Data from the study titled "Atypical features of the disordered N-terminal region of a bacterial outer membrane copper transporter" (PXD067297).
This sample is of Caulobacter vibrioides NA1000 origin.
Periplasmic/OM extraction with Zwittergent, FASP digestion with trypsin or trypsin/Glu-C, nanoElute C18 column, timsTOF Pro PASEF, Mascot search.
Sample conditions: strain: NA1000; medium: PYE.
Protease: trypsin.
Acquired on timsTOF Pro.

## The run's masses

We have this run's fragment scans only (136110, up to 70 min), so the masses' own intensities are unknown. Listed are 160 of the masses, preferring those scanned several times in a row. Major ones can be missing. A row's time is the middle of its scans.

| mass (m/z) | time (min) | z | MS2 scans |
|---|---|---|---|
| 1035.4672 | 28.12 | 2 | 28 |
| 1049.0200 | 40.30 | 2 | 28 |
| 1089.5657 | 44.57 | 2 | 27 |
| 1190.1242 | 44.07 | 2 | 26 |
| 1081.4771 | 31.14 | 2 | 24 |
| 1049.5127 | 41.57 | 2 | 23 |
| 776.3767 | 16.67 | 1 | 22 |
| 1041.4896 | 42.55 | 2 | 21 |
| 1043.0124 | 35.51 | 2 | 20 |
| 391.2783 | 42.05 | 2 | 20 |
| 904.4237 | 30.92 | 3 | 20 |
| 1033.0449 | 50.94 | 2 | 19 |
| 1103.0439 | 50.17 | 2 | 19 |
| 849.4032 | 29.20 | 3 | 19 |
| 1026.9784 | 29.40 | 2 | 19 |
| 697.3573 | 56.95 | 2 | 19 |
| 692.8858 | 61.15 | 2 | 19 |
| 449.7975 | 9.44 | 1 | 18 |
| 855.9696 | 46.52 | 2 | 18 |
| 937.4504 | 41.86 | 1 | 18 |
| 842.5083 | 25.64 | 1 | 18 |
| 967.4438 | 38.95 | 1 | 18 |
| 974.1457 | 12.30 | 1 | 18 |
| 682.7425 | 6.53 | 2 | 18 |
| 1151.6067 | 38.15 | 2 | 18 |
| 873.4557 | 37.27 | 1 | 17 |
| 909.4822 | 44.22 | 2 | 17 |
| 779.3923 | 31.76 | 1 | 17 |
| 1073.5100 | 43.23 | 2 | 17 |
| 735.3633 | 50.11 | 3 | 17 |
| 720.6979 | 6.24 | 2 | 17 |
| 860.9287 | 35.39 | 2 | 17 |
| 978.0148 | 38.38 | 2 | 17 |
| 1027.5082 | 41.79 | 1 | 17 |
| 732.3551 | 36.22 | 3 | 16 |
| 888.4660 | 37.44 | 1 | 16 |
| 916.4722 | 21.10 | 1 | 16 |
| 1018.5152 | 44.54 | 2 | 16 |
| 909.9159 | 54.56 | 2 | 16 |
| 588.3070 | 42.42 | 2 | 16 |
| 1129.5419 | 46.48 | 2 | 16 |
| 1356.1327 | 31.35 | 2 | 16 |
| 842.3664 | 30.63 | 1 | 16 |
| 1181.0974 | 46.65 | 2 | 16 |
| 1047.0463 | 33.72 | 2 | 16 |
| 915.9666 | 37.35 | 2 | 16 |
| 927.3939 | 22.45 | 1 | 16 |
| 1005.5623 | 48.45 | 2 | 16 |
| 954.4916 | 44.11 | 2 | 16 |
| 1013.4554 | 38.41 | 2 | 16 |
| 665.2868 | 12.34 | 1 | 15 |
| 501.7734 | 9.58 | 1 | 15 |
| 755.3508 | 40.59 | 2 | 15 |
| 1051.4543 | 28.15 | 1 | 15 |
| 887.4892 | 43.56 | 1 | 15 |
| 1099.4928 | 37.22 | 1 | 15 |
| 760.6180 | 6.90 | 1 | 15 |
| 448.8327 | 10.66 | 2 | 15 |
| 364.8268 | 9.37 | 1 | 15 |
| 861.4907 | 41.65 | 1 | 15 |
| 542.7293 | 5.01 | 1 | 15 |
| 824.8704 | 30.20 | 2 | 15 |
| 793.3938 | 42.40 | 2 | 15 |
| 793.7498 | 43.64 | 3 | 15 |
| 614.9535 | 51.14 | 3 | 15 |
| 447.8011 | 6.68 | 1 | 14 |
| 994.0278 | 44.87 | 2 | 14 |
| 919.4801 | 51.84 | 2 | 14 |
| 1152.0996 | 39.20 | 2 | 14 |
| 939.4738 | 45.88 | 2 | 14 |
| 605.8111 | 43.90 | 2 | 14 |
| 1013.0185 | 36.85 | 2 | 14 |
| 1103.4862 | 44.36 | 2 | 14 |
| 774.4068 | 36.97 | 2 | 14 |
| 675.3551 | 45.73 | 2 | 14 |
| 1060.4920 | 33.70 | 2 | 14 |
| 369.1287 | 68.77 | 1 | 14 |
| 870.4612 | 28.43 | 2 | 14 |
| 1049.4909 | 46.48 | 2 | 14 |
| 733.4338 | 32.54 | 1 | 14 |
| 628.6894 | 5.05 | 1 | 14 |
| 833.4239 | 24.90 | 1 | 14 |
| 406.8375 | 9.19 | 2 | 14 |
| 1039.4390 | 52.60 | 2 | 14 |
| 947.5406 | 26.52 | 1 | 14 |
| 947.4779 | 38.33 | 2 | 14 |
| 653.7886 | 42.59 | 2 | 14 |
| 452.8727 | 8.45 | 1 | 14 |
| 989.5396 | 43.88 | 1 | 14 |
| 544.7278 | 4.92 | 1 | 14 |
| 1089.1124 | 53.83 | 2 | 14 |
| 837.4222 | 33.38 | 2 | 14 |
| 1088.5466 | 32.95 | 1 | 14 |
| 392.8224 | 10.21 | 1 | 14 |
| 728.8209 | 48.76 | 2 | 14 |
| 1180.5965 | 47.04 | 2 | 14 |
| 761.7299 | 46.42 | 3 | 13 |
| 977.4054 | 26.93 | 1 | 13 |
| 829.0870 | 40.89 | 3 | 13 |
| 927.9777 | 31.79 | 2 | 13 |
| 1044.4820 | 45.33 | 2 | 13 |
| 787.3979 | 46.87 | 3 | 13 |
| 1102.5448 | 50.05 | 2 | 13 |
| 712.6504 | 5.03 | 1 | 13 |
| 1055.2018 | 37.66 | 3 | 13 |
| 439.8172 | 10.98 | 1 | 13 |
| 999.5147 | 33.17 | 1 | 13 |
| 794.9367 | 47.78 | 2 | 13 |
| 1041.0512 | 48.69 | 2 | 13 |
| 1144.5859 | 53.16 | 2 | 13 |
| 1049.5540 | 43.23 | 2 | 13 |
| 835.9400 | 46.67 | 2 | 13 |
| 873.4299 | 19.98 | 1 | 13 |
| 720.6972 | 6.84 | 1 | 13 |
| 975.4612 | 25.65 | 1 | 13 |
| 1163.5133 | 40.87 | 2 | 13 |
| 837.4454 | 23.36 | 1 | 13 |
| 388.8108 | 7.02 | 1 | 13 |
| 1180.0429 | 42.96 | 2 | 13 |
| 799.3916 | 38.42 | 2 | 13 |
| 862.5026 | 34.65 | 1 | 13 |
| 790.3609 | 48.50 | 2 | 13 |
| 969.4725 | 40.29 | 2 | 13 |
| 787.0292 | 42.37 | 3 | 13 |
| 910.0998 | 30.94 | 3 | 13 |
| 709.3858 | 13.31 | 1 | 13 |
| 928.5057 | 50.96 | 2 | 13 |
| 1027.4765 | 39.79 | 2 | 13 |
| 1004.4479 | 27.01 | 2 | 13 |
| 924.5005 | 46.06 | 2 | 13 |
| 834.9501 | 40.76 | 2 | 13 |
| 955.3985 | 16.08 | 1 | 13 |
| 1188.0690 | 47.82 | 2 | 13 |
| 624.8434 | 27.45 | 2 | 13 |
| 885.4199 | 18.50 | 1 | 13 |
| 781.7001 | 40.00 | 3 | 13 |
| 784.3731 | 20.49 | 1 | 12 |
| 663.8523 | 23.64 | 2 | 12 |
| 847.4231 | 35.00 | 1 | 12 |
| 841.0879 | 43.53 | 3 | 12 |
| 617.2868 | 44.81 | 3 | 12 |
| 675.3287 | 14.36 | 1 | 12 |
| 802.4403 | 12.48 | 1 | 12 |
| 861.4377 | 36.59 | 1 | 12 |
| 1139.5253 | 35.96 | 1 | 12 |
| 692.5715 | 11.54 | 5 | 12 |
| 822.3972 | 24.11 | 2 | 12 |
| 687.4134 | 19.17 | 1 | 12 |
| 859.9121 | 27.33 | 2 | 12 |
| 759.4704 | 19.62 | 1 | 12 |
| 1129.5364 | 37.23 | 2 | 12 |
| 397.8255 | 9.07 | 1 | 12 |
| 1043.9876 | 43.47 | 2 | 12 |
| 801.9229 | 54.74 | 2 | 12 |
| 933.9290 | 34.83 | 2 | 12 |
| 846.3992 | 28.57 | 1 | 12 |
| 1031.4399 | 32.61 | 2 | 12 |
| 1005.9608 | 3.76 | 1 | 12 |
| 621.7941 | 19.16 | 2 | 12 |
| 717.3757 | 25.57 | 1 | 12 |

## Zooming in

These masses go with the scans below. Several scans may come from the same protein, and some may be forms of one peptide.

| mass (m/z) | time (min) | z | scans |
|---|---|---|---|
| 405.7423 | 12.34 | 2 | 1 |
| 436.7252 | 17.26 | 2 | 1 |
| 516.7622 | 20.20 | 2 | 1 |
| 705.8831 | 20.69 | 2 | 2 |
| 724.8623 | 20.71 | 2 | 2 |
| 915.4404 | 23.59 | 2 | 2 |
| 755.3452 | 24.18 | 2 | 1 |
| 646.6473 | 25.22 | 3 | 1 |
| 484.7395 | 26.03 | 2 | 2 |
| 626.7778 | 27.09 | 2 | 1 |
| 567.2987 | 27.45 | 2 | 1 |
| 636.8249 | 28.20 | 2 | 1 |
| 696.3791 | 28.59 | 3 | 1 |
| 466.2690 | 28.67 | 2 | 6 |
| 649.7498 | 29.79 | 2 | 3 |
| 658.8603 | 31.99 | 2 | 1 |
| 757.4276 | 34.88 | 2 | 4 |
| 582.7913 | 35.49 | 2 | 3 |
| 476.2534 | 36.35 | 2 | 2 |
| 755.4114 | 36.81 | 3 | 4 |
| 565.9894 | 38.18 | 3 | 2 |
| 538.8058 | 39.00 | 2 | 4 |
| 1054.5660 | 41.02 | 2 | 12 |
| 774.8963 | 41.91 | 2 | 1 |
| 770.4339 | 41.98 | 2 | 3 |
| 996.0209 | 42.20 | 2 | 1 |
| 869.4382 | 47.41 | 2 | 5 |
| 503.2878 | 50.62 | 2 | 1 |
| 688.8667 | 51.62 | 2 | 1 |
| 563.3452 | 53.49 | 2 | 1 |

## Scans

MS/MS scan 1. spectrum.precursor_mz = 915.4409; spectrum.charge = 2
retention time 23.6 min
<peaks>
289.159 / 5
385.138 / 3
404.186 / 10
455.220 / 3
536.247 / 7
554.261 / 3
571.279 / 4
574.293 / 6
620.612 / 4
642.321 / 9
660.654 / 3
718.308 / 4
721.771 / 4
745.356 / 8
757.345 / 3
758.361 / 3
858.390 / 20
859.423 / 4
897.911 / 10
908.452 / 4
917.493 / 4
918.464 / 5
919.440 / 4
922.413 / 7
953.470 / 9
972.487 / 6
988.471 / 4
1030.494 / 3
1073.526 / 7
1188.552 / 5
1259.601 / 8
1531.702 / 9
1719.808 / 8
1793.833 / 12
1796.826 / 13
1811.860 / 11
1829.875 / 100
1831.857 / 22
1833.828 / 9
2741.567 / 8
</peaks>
Peptide call: NAIGGSAADTINGNAVDNR [99%]
From: Secreted protease sapA (sapA, A0A0H3C6K3)
Matched peaks:
289.159: y2
404.186: y3
554.261: b7-NH3
571.279: b7
574.293: y5
642.321: b8
745.356: y7
757.345: b9
858.390: b10
953.470: b11-H2O
972.487: y9
1073.526: y10
1188.552: y11
1259.601: y12
1531.702: y16
1829.875: parent

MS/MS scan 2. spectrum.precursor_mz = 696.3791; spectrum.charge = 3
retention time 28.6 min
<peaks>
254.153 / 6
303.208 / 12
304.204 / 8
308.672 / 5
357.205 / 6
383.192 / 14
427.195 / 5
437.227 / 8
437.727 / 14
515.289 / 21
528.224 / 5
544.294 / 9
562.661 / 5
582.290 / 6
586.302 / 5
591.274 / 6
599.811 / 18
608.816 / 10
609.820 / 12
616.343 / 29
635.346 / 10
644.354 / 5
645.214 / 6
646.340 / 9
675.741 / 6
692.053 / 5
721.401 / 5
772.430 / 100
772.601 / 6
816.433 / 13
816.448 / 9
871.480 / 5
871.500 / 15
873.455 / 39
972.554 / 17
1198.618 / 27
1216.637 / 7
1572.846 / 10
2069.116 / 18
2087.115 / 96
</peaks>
Peptide call: RPYTQGLGLETVGVTPDKR [99%]
From: Dihydrolipoyl dehydrogenase (CCNA_00346, A0A0H3C3C8)
Matched peaks:
303.208: y2
308.672: y5++
437.227: b8++
515.289: y4
599.811: b11-H2O++
608.816: b11++
616.343: y5
646.340: b5
721.401: y14++
772.430: y7
816.433: b7
871.500: y8
873.455: b8
972.554: y9
1198.618: b11-H2O
1216.637: b11
1572.846: b15
2087.115: parent

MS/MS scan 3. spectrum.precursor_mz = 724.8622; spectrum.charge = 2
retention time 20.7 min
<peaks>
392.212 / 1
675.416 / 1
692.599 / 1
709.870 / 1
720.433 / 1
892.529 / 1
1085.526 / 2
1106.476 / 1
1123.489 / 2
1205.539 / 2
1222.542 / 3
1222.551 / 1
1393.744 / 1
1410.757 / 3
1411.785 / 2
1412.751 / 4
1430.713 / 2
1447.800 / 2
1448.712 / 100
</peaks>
Peptide call: IIVVGHTDTSGSPK with a potassium ion in place of a proton (+37.956 Da); the site is not settled [40%]
From: Outer membrane protein (CCNA_03609, A0A0H3CCM9), if the peptide is right
Matched peaks:
720.433: b7
1123.489: y11
1205.539: b12
1222.551: y12
1448.712: parent

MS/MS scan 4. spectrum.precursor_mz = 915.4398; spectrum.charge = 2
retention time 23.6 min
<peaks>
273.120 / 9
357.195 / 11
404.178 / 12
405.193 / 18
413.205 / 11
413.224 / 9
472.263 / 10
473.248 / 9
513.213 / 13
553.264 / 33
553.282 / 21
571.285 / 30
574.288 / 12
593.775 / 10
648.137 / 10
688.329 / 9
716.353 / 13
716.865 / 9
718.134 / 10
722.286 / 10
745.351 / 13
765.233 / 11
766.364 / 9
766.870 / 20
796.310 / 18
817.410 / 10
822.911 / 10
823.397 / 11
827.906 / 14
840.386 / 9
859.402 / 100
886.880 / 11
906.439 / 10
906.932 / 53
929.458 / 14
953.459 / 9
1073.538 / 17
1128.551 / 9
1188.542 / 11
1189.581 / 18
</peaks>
Same precursor as scan 1 and at about the same time. Recurring here: scan 1's b7, y5, y7, y10 and y11.
Peptide call: NAIGGSAADTINGNAVDNR [99%]
From: Secreted protease sapA (sapA, A0A0H3C6K3)
Matched peaks:
273.120: int. GGSA
553.264: b7-H2O
571.285: b7
574.288: y5
688.329: y6
745.351: y7
766.364: y16++
822.911: y17++
840.386: b10-H2O
859.402: y8
906.439: parent-H2O++
906.932: parent-NH3++
953.459: b11-H2O
1073.538: y10
1188.542: y11

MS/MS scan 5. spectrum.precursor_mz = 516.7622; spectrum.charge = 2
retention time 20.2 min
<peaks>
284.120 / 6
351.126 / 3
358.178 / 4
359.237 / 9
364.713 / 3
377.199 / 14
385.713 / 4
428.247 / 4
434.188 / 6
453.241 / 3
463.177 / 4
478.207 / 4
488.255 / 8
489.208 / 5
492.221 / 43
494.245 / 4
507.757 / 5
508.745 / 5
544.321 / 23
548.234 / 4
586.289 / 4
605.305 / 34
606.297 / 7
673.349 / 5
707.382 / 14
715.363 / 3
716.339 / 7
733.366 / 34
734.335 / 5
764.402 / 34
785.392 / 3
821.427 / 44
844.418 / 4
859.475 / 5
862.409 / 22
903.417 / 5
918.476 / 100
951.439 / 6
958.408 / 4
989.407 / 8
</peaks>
Peptide call: GGPGGYNAAIR [99%]
From: Dihydrolipoyl dehydrogenase (CCNA_00346, A0A0H3C3C8)
Matched peaks:
359.237: y3
488.255: y10++
489.208: b6
507.757: parent-H2O++
544.321: y5
707.382: y6
764.402: y7
821.427: y8
918.476: y9

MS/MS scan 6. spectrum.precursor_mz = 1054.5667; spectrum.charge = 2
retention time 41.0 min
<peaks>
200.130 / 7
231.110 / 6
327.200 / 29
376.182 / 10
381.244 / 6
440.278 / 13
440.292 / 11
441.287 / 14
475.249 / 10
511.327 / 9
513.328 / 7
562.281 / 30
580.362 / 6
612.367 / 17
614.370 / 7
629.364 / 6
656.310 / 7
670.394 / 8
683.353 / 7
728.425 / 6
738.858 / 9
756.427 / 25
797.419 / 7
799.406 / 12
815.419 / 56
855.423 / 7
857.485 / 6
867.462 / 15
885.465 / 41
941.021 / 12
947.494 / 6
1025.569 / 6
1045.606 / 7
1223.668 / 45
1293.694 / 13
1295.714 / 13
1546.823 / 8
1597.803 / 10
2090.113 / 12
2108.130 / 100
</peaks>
Peptide call: NIVIATGSEPTPLPGVSVDNK [99%]
From: Dihydrolipoyl dehydrogenase (CCNA_00346, A0A0H3C3C8)
Matched peaks:
327.200: b3
376.182: y3
440.292: b4
475.249: y4
511.327: b5
562.281: y5
612.367: b6
728.425: a8
756.427: b8
797.419: y8-H2O
799.406: y16++
815.419: y8
867.462: b9-H2O
885.465: b9
1025.569: y10
1223.668: y12
1293.694: b13
1546.823: b16
1597.803: y16
2108.130: parent

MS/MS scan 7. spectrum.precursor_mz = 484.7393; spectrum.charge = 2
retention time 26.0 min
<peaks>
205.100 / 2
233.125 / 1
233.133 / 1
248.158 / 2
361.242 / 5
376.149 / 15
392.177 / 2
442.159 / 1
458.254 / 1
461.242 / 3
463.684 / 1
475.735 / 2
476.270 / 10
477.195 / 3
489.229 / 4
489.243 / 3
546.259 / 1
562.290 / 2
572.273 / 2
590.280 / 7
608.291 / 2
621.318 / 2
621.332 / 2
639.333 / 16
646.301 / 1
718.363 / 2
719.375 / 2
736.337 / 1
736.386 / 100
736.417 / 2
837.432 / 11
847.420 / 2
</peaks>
Peptide call: MTPYDLTK [99%]
From: Translation initiation factor IF-1 (infA, Q9A5V4)
Matched peaks:
205.100: a2
248.158: y2
361.242: y3
376.149: int. PYD
458.254: y4-H2O
475.735: parent-H2O++
476.270: y4
477.195: int. TPYD
590.280: int. PYDLT
621.318: y5-H2O
639.333: y5
736.386: y6
837.432: y7

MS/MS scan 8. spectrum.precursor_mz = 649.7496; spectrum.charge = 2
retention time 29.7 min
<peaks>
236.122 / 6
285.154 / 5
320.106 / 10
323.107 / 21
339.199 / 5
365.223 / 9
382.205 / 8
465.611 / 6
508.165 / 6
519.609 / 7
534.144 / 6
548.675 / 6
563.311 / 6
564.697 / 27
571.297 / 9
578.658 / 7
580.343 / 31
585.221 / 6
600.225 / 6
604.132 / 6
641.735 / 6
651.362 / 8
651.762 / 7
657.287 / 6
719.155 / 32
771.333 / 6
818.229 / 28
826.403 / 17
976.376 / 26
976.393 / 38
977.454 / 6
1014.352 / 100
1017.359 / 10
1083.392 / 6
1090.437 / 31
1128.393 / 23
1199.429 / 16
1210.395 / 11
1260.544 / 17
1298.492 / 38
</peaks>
Peptide call: not identified

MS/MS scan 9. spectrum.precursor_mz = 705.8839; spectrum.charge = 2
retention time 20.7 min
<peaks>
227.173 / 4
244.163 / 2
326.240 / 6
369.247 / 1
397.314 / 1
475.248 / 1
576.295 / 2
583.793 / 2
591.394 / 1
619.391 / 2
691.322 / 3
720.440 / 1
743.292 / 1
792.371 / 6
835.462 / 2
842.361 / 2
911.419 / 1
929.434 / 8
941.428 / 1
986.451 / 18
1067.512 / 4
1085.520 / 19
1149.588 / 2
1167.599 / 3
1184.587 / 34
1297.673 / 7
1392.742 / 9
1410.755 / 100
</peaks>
Peptide call: IIVVGHTDTSGSPK [99%]
From: Outer membrane protein (CCNA_03609, A0A0H3CCM9)
Matched peaks:
227.173: b2
244.163: y2
326.240: b3
369.247: int. IVVG
475.248: y5
576.295: y6
583.793: y12-H2O++
591.394: a6
619.391: b6
691.322: y7
720.440: b7
792.371: y8
835.462: b8
911.419: y9-H2O
929.434: y9
986.451: y10
1067.512: y11-H2O
1085.520: y11
1149.588: b12-H2O
1167.599: b12
1184.587: y12
1297.673: y13
1410.755: parent

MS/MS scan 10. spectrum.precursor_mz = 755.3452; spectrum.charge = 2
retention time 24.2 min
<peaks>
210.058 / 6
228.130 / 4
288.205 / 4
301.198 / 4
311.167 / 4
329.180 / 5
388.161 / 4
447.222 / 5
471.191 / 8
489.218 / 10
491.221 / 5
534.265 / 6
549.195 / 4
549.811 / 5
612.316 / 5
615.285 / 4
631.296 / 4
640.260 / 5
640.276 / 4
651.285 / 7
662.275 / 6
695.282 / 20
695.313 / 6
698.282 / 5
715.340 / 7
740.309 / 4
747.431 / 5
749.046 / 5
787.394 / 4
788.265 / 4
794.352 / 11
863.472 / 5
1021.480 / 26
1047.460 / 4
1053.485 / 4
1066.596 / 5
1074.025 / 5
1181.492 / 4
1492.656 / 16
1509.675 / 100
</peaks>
Peptide call: LGGTC(+57.02)LNVGC(+57.02)M(+15.99)PSK [90%]
From: Dihydrolipoyl dehydrogenase (CCNA_00346, A0A0H3C3C8)
Matched peaks:
311.167: b4-H2O
329.180: b4
388.161: int. C(+57.02)LN
489.218: b5
695.282: y6
794.352: y7
1021.480: y9
1181.492: y10
1509.675: parent

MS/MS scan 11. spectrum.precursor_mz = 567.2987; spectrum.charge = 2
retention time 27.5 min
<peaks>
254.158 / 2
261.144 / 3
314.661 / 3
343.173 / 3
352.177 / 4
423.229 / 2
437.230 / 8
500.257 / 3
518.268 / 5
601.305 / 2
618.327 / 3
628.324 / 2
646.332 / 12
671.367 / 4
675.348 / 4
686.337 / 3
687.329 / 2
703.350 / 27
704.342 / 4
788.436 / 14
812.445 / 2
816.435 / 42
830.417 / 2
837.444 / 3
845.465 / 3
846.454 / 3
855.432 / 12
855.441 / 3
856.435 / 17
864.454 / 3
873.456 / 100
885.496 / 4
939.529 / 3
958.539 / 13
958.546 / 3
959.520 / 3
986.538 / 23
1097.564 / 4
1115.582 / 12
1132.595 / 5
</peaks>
Against scan 2, this peptide measures about 953.53 Da lighter. Shared peaks include scan 2's b5, b7, b8 and b8++.
Peptide call: RPYTQGLGLE [99%]
From: Dihydrolipoyl dehydrogenase (CCNA_00346, A0A0H3C3C8)
Matched peaks:
254.158: b2
261.144: y2
314.661: b5-H2O++
343.173: b6-H2O++
352.177: b6++
437.230: b8++
500.257: b4-H2O
518.268: b4
628.324: b5-H2O
646.332: b5
703.350: b6
788.436: a7
816.435: b7
845.465: a8
855.441: b8-H2O
856.435: b8-NH3
873.456: b8
958.546: a9
986.538: b9

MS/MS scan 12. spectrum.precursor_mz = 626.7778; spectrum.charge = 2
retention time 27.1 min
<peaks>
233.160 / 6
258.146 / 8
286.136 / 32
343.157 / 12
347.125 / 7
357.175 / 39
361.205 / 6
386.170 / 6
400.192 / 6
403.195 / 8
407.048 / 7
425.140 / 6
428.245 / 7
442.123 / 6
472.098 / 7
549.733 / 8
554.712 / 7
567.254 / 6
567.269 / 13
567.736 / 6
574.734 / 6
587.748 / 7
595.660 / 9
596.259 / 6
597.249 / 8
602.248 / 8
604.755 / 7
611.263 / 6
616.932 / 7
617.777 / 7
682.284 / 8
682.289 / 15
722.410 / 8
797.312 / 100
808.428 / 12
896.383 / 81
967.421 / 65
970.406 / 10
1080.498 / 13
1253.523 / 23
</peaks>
Peptide call: GDIAVDDASMMK [99%]
From: NADH-quinone oxidoreductase subunit K (nuoK, B8GWU1)
Matched peaks:
258.146: a3
286.136: b3
357.175: b4
567.269: y5
617.777: parent-H2O++
682.289: y6
797.312: y7
896.383: y8
967.421: y9
1080.498: y10

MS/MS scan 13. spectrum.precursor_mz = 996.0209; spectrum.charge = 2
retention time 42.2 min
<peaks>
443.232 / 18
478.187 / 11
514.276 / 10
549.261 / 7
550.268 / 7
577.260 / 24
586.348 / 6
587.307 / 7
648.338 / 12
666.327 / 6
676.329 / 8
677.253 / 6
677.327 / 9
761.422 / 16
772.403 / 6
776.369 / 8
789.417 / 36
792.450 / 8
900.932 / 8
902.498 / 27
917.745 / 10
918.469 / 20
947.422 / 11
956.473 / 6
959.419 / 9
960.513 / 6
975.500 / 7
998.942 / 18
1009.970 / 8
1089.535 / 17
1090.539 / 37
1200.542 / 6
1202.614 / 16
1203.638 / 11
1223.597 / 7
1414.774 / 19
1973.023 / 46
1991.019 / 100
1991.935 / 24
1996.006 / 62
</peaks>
Peptide call: AQYDVVIIGGGPGGYNAAIR [90%]
From: Dihydrolipoyl dehydrogenase (CCNA_00346, A0A0H3C3C8)
Matched peaks:
478.187: b4
549.261: a5
577.260: b5
648.338: a6
676.329: b6
761.422: a7
772.403: b7-NH3
789.417: b7
902.498: b8
918.469: y9
960.513: y19++
975.500: y10
1089.535: y12
1202.614: y13
1414.774: y15
1991.019: parent

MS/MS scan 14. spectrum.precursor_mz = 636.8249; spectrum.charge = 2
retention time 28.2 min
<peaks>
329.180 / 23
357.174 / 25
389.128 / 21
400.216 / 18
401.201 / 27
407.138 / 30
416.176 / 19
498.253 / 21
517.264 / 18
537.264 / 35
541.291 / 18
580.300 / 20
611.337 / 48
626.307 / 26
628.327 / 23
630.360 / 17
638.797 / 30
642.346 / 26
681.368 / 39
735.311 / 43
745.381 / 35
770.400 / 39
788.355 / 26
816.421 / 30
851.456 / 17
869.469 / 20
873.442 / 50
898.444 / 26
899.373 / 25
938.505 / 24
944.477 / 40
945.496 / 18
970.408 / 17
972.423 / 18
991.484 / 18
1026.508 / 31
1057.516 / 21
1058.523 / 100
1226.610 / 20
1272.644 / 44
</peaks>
Peptide call: LTGGAGADILDGGR [99%]
From: Secreted protease sapA (sapA, A0A0H3C6K3)
Matched peaks:
329.180: b4
357.174: int. GADI
400.216: b5
517.264: y5
628.327: parent-NH3++
630.360: y6
745.381: y7
816.421: y8
851.456: b10-H2O
869.469: b10
873.442: y9
944.477: y10
1058.523: y12
1272.644: parent

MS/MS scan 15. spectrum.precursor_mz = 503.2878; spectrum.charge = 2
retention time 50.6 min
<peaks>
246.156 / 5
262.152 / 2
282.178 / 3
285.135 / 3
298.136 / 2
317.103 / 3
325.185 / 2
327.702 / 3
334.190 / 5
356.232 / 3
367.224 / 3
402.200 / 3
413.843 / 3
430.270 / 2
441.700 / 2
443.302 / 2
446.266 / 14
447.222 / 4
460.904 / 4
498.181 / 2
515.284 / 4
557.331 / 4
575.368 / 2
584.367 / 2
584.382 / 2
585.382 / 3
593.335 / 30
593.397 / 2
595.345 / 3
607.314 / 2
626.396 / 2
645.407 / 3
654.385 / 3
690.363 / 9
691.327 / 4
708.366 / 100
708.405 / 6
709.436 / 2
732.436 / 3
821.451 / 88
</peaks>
Peptide call: ALLDFLSAR [99%]
From: Lipid-A-disaccharide synthase (lpxB, A0A0H3C7X4)
Matched peaks:
246.156: y2
446.266: y4
593.335: y5
690.363: y6-H2O
708.366: y6
821.451: y7

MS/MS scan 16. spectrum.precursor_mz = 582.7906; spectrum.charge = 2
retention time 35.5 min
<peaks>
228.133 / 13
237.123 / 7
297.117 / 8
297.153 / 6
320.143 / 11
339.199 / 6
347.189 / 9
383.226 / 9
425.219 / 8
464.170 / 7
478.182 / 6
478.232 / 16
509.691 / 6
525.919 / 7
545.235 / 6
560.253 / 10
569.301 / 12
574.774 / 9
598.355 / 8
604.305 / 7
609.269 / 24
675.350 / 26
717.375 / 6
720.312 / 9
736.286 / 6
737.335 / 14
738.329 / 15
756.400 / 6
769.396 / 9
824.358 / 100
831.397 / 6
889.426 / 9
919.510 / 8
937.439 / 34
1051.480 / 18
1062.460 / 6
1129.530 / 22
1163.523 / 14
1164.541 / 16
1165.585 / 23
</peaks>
Peptide call: LNLSQMMAQ(+0.98)K [98%]
From: Dihydrolipoyl dehydrogenase (CCNA_00346, A0A0H3C3C8)
Matched peaks:
228.133: b2
347.189: y3
478.232: y4
609.269: y5
720.312: y6-NH3
737.335: y6
824.358: y7
889.426: b8
937.439: y8
1051.480: y9

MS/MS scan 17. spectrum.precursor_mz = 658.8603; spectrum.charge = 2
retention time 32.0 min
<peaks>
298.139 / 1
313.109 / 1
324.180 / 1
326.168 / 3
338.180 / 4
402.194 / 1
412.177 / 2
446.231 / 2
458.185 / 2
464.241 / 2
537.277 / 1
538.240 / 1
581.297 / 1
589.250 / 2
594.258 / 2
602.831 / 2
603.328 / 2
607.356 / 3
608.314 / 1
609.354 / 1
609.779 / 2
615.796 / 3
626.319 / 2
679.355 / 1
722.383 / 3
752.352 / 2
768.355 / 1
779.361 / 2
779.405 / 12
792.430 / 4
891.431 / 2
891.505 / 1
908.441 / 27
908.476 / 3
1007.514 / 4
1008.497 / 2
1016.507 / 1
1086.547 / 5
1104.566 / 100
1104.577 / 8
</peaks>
Peptide call: LVPVEGDGVIYR [99%]
From: Glycosyltransferase (CCNA_01068, A0A0H3C787)
Matched peaks:
326.168: int. PVE
338.180: y2
607.356: y5
722.383: y6
779.405: y7
908.441: y8
1007.514: y9
1086.547: y10-H2O
1104.566: y10

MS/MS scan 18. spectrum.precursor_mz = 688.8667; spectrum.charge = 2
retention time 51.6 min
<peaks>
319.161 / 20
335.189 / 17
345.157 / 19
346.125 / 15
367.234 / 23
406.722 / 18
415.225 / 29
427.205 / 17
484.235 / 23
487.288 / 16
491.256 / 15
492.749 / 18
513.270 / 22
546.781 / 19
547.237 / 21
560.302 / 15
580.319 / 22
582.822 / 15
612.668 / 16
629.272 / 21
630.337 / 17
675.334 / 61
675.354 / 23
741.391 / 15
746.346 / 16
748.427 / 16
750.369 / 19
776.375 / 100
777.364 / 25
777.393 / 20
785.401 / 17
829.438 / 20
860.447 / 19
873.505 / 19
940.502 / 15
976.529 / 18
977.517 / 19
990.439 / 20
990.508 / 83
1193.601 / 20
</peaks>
Peptide call: unknown

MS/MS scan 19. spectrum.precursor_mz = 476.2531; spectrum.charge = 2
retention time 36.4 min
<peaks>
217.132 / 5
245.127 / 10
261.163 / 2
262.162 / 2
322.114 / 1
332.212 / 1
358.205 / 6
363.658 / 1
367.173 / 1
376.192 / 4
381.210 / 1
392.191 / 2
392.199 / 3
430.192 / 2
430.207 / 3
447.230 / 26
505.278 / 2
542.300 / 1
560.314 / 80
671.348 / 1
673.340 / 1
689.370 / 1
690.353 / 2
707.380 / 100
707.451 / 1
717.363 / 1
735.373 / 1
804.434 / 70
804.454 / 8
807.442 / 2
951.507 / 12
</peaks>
Peptide call: FPFLANSR [99%]
From: Dihydrolipoyl dehydrogenase (CCNA_00346, A0A0H3C3C8)
Matched peaks:
217.132: a2
245.127: b2
376.192: y3
392.199: b3
430.207: y4-NH3
447.230: y4
505.278: b4
542.300: y5-H2O
560.314: y5
673.340: b6-NH3
689.370: y6-H2O
690.353: b6
707.380: y6
804.434: y7
951.507: parent

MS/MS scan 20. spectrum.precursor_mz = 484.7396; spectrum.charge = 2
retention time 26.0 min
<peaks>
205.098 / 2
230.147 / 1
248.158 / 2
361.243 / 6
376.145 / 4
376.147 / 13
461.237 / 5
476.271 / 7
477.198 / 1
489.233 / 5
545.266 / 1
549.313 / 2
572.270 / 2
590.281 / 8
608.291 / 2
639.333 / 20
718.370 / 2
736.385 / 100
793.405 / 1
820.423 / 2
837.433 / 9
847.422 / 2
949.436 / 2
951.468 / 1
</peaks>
Same precursor as scan 7 and at about the same time. Recurring here: scan 7's y2, y3, y4, y5, y6 and y7.
Peptide call: MTPYDLTK [99%]
From: Translation initiation factor IF-1 (infA, Q9A5V4)
Matched peaks:
205.098: a2
230.147: y2-H2O
248.158: y2
361.243: y3
376.147: int. PYD
476.271: y4
477.198: int. TPYD
489.233: int. PYDL
590.281: int. PYDLT
639.333: y5
718.370: y6-H2O
736.385: y6
837.433: y7

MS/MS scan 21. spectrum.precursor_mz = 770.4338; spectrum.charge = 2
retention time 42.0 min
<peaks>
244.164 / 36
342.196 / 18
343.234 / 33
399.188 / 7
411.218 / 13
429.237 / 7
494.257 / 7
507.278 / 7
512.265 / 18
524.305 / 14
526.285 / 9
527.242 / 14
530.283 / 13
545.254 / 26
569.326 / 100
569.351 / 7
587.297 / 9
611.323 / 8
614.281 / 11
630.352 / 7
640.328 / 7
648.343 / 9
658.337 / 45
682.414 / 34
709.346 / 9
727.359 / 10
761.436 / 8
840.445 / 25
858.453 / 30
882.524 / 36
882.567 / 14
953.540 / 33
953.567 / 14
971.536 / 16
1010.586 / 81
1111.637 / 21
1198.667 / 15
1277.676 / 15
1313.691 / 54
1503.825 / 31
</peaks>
Peptide call: IIDSTGALSLPEVPK [98%]
From: Dihydrolipoyl dehydrogenase (CCNA_00346, A0A0H3C3C8)
Matched peaks:
244.164: y2
342.196: b3
343.234: y3
411.218: b4-H2O
429.237: b4
512.265: b5-H2O
530.283: b5
569.326: y5
587.297: b6
640.328: b7-H2O
648.343: y13-H2O++
658.337: b7
682.414: y6
761.436: parent-H2O++
840.445: b9-H2O
858.453: b9
882.524: y8
953.540: b10-H2O
953.567: y9
971.536: b10
1010.586: y10
1111.637: y11
1198.667: y12
1313.691: y13

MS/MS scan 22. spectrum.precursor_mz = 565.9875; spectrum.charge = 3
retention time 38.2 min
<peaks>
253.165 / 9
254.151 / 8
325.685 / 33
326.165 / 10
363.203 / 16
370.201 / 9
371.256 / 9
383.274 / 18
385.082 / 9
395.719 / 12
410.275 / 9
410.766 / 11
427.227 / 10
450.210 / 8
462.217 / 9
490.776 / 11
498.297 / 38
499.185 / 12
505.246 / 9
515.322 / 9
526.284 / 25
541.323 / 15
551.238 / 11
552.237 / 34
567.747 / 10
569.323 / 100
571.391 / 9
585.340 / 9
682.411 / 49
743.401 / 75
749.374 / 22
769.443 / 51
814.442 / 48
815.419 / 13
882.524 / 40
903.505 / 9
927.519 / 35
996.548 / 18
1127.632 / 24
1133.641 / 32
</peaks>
Compared with scan 21, the neutral mass is about 156.09 Da heavier. The peaks in common include that scan's y5, y6 and y8. Moved by the same mass: that scan's b6 to 743.401 (b7 here), b7 to 814.442 (b8 here), b10 to 1127.632 (b11 here).
Peptide call: RIIDSTGALSLPEVPK [99%]
From: Dihydrolipoyl dehydrogenase (CCNA_00346, A0A0H3C3C8)
Matched peaks:
253.165: b2-NH3
363.203: b7-H2O++
383.274: b3
498.297: b4
569.323: y5
585.340: b5
682.411: y6
743.401: b7
769.443: y7
814.442: b8
882.524: y8
927.519: b9
996.548: b10-H2O
1127.632: b11

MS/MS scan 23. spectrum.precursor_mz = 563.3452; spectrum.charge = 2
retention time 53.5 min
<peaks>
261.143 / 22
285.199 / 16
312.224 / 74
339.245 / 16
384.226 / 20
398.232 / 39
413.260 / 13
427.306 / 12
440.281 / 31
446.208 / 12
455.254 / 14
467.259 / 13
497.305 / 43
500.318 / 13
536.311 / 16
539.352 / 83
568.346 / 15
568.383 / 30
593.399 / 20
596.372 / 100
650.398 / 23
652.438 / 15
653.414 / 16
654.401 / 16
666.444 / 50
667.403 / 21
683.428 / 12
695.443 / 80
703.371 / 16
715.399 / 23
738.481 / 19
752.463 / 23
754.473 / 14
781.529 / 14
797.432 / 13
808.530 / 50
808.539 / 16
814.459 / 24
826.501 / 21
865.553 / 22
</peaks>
Peptide call: LVVVGAGVIGLE [99%]
From: Dihydrolipoyl dehydrogenase (CCNA_00346, A0A0H3C3C8)
Matched peaks:
261.143: y2
312.224: b3
539.352: b6
596.372: b7
695.443: b8
715.399: y8
808.530: b9
814.459: y9
865.553: b10

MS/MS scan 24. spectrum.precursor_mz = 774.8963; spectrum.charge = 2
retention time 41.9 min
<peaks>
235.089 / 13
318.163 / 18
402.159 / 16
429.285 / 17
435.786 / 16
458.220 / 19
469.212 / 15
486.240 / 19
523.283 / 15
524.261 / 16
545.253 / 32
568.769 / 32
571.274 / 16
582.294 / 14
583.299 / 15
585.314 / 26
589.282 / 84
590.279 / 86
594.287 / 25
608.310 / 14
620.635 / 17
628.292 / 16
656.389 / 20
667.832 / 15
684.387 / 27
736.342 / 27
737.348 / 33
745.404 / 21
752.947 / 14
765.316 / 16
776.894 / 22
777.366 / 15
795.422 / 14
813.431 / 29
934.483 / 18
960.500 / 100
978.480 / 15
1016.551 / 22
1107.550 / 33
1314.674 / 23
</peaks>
Peptide call: AKEELLEFPGTVSE [99%]
From: Translation initiation factor IF-1 (infA, Q9A5V4)
Matched peaks:
235.089: y2
458.220: b4
571.274: y6-H2O
589.282: y6
608.310: b11++
656.389: a6
684.387: b6
736.342: y7
795.422: b7-H2O
813.431: b7
960.500: b8
978.480: y9
1314.674: b12

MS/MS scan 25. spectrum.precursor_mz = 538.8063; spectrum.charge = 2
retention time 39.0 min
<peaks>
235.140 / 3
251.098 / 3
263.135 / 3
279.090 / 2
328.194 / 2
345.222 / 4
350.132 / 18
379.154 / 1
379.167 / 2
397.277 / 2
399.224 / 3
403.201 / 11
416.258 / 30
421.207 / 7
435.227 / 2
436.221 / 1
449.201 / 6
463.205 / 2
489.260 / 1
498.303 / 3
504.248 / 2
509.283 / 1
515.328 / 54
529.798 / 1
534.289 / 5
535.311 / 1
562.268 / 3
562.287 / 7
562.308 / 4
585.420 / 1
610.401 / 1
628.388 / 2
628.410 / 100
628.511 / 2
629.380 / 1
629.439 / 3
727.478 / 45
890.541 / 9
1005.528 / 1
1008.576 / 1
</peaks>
Peptide call: ADYVLVAIGR [99%]
From: Dihydrolipoyl dehydrogenase (CCNA_00346, A0A0H3C3C8)
Matched peaks:
235.140: int. YV-CO
263.135: int. YV
328.194: y3-NH3
345.222: y3
350.132: b3
397.277: int. LVAI
416.258: y4
421.207: a4
449.201: b4
498.303: y5-NH3
515.328: y5
529.798: parent-H2O++
534.289: a5
562.287: b5
628.410: y6
727.478: y7
890.541: y8

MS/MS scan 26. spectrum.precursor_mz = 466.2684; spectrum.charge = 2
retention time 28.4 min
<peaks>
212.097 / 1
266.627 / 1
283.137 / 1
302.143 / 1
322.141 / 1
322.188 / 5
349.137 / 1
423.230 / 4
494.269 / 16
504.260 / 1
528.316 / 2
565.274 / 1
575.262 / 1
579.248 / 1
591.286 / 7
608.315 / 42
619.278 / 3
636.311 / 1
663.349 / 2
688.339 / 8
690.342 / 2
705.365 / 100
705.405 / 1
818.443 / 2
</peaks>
Peptide call: LLPNATFR [99%]
From: Translation initiation factor IF-1 (infA, Q9A5V4)
Matched peaks:
283.137: int. PNA
322.188: y2
423.230: y3
494.269: y4
591.286: y5-NH3
608.315: y5
688.339: y6-NH3
705.365: y6
818.443: y7

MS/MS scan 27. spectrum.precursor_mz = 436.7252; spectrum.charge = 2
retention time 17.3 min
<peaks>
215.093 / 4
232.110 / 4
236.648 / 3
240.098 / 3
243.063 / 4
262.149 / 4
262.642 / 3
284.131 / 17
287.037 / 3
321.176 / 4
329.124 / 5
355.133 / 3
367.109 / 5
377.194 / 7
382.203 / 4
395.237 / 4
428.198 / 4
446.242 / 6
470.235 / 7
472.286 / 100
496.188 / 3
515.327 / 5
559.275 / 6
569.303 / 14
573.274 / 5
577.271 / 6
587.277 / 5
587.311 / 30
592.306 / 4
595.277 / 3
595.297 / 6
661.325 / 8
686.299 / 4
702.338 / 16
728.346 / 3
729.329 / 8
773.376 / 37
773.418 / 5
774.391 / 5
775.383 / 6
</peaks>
Peptide call: VADDPSIR [99%]
From: Glycosyltransferase (CCNA_01068, A0A0H3C787)
Matched peaks:
236.648: y4++
472.286: y4
569.303: y5-H2O
587.311: y5
702.338: y6
773.376: y7

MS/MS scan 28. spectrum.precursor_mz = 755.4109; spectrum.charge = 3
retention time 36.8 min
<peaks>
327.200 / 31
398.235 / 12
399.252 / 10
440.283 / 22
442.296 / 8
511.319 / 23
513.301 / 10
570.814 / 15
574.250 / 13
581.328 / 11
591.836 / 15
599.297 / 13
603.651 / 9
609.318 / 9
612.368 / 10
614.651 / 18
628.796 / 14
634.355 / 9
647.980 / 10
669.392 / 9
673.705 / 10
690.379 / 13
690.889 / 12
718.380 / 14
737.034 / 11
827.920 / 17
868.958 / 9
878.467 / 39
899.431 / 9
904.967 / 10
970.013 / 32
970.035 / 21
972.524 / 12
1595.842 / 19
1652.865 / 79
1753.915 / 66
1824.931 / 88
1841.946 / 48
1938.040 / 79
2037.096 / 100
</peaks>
Relative to scan 6, the neutral mass is about 156.09 Da heavier. Shared peaks include that scan's b3, b4, b5 and b6. Shifted by that mass: that scan's y5 to 718.380 (y6 here), y16 to 1753.915 (y17 here).
Peptide call: NIVIATGSEPTPLPGVSVDNKR [90%]
From: Dihydrolipoyl dehydrogenase (CCNA_00346, A0A0H3C3C8)
Matched peaks:
327.200: b3
440.283: b4
511.319: b5
612.368: b6
669.392: b7
690.379: y13++
718.380: y6
868.958: y17-NH3++
1595.842: y15
1652.865: y16
1753.915: y17
1824.931: y18
1938.040: y19
2037.096: y20

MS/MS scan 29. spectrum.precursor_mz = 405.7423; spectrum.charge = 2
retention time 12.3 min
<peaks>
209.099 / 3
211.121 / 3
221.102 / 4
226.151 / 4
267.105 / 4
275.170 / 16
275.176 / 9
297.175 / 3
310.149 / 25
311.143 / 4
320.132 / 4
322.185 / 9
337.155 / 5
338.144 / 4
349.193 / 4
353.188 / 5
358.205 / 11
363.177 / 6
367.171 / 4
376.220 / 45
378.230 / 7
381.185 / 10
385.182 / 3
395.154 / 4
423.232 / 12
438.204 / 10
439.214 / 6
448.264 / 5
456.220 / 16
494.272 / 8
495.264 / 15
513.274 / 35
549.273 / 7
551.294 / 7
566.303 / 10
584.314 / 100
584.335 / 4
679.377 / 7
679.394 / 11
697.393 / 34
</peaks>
Peptide call: IIAHTAGK [99%]
From: Translation initiation factor IF-1 (infA, Q9A5V4)
Matched peaks:
275.170: y3
310.149: int. AHT
322.185: int. IAH
358.205: y4-H2O
367.171: int. HTAG
376.220: y4
381.185: int. AHTA
423.232: int. IAHT
495.264: y5-H2O
513.274: y5
566.303: y6-H2O
584.314: y6
679.394: y7-H2O
697.393: y7

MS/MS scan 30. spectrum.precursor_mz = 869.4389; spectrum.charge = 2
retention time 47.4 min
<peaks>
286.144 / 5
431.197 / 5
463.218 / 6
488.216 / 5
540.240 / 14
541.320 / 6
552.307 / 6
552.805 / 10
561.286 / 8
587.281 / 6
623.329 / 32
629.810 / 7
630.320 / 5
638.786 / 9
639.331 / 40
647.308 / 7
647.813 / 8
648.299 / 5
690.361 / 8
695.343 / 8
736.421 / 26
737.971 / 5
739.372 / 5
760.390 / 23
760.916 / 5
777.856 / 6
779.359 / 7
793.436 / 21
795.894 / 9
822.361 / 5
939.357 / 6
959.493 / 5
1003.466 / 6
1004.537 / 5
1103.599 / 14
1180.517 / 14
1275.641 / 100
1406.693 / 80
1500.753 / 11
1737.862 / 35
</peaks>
Peptide call: ILGAHMIGPNVGDMIAE [99%]
From: Dihydrolipoyl dehydrogenase (CCNA_00346, A0A0H3C3C8)
Matched peaks:
431.197: int. DMIA
463.218: y4
552.307: b11++
623.329: b6
629.810: b13-NH3++
695.343: b14-NH3++
736.421: b7
760.390: b15++
793.436: b8
795.894: b16++
1004.537: b10
1103.599: b11
1275.641: b13
1406.693: b14
1737.862: parent

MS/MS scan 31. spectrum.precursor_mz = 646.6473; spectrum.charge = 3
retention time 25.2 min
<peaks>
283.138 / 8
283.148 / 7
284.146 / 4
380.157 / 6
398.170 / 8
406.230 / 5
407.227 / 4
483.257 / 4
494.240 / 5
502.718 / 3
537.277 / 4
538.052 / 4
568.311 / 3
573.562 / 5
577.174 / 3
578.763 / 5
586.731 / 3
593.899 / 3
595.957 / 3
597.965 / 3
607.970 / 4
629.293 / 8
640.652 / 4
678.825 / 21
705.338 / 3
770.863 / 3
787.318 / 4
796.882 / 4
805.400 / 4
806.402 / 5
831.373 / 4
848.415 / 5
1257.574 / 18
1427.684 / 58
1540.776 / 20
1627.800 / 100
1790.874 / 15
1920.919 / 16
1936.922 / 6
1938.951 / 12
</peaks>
Peptide call: no confident match

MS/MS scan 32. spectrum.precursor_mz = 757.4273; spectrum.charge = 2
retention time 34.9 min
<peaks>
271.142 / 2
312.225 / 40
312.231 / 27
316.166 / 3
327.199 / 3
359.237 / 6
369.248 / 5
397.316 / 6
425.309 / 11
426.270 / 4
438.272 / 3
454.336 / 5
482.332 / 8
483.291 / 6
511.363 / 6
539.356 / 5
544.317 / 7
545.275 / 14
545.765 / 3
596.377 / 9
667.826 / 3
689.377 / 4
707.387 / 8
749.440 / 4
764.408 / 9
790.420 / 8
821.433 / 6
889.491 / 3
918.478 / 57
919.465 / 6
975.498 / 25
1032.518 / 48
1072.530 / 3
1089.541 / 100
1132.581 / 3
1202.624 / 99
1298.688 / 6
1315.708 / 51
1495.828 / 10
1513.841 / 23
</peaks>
Compared with scan 13, the neutral mass is about 477.19 Da lighter. Shared peaks include that scan's y9, y10, y12 and y13. Moved by the same mass: scan 13's b7 to 312.231 (b3 here), b8 to 425.309 (b4 here).
Peptide call: VVIIGGGPGGYNAAIR [99%]
From: Dihydrolipoyl dehydrogenase (CCNA_00346, A0A0H3C3C8)
Matched peaks:
312.231: b3
359.237: y3
397.316: a4
425.309: b4
454.336: a5
482.332: b5
539.356: b6
544.317: y5
545.275: y12++
596.377: b7
707.387: y6
764.408: y7
821.433: y8
918.478: y9
975.498: y10
1032.518: y11
1072.530: y12-NH3
1089.541: y12
1202.624: y13
1298.688: y14-NH3
1315.708: y14
1513.841: parent

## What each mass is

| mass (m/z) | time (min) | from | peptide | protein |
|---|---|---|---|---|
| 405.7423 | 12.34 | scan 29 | IIAHTAGK | infA |
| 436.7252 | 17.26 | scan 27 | VADDPSIR | Glycosyltransferase (A0A0H3C787) |
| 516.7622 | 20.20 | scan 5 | GGPGGYNAAIR | Dihydrolipoyl dehydrogenase (A0A0H3C3C8) |
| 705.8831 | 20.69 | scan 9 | IIVVGHTDTSGSPK | Outer membrane protein (A0A0H3CCM9) |
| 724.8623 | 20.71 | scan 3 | IIVVGHTDTSGSPK and a potassium ion in place of a proton (+37.956 Da), position not fixed by the fragments (only a guess) | Outer membrane protein (A0A0H3CCM9), if the peptide is right |
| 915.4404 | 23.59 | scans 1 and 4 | NAIGGSAADTINGNAVDNR | sapA |
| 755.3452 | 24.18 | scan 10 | LGGTC(+57.02)LNVGC(+57.02)M(+15.99)PSK | Dihydrolipoyl dehydrogenase (A0A0H3C3C8) |
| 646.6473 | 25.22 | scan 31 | unknown | - |
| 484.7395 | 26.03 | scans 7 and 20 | MTPYDLTK | infA |
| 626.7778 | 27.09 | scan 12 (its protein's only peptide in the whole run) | GDIAVDDASMMK | nuoK (rests on one peptide) |
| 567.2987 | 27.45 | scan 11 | RPYTQGLGLE | Dihydrolipoyl dehydrogenase (A0A0H3C3C8) |
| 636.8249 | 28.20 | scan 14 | LTGGAGADILDGGR | sapA |
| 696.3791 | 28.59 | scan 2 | RPYTQGLGLETVGVTPDKR | Dihydrolipoyl dehydrogenase (A0A0H3C3C8) |
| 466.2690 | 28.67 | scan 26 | LLPNATFR | infA |
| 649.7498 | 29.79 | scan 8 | unknown | - |
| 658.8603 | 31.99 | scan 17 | LVPVEGDGVIYR | Glycosyltransferase (A0A0H3C787) |
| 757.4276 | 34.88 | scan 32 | VVIIGGGPGGYNAAIR | Dihydrolipoyl dehydrogenase (A0A0H3C3C8) |
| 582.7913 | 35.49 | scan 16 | LNLSQMMAQ(+0.98)K | Dihydrolipoyl dehydrogenase (A0A0H3C3C8) |
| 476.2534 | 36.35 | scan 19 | FPFLANSR | Dihydrolipoyl dehydrogenase (A0A0H3C3C8) |
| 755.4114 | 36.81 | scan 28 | NIVIATGSEPTPLPGVSVDNKR | Dihydrolipoyl dehydrogenase (A0A0H3C3C8) |
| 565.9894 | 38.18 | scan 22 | RIIDSTGALSLPEVPK | Dihydrolipoyl dehydrogenase (A0A0H3C3C8) |
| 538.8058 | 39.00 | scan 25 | ADYVLVAIGR | Dihydrolipoyl dehydrogenase (A0A0H3C3C8) |
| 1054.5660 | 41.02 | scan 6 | NIVIATGSEPTPLPGVSVDNK | Dihydrolipoyl dehydrogenase (A0A0H3C3C8) |
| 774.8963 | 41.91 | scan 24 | AKEELLEFPGTVSE | infA |
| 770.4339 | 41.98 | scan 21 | IIDSTGALSLPEVPK | Dihydrolipoyl dehydrogenase (A0A0H3C3C8) |
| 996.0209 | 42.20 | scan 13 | AQYDVVIIGGGPGGYNAAIR | Dihydrolipoyl dehydrogenase (A0A0H3C3C8) |
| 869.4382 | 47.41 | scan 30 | ILGAHMIGPNVGDMIAE | Dihydrolipoyl dehydrogenase (A0A0H3C3C8) |
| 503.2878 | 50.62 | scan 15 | ALLDFLSAR | lpxB |
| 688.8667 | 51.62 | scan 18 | unknown | - |
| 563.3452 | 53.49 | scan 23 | LVVVGAGVIGLE | Dihydrolipoyl dehydrogenase (A0A0H3C3C8) |

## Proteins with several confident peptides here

- Scans 1, 4 and 14: 2 peptides of Secreted protease sapA (sapA, A0A0H3C6K3). These scans cover residues 347-379 of its 658 residues.
- Scans 2, 5, 6, 10, 11, 13, 16, 19, 21, 22, 23, 25, 28, 30 and 32: 15 peptides of Dihydrolipoyl dehydrogenase (CCNA_00346, A0A0H3C3C8). These scans cover residues 2-21, 38-51, 79-88, 139-175, 177-188, 265-293, 379-386 and 408-424 of its 466 residues.
- Scans 7, 20, 24, 26 and 29: 4 peptides of Translation initiation factor IF-1 (infA, Q9A5V4). These scans cover residues 2-23, 32-39 and 57-64 of its 72 residues.
- Scans 17 and 27: 2 peptides of Glycosyltransferase (CCNA_01068, A0A0H3C787). These scans cover residues 286-293 and 361-372 of its 429 residues.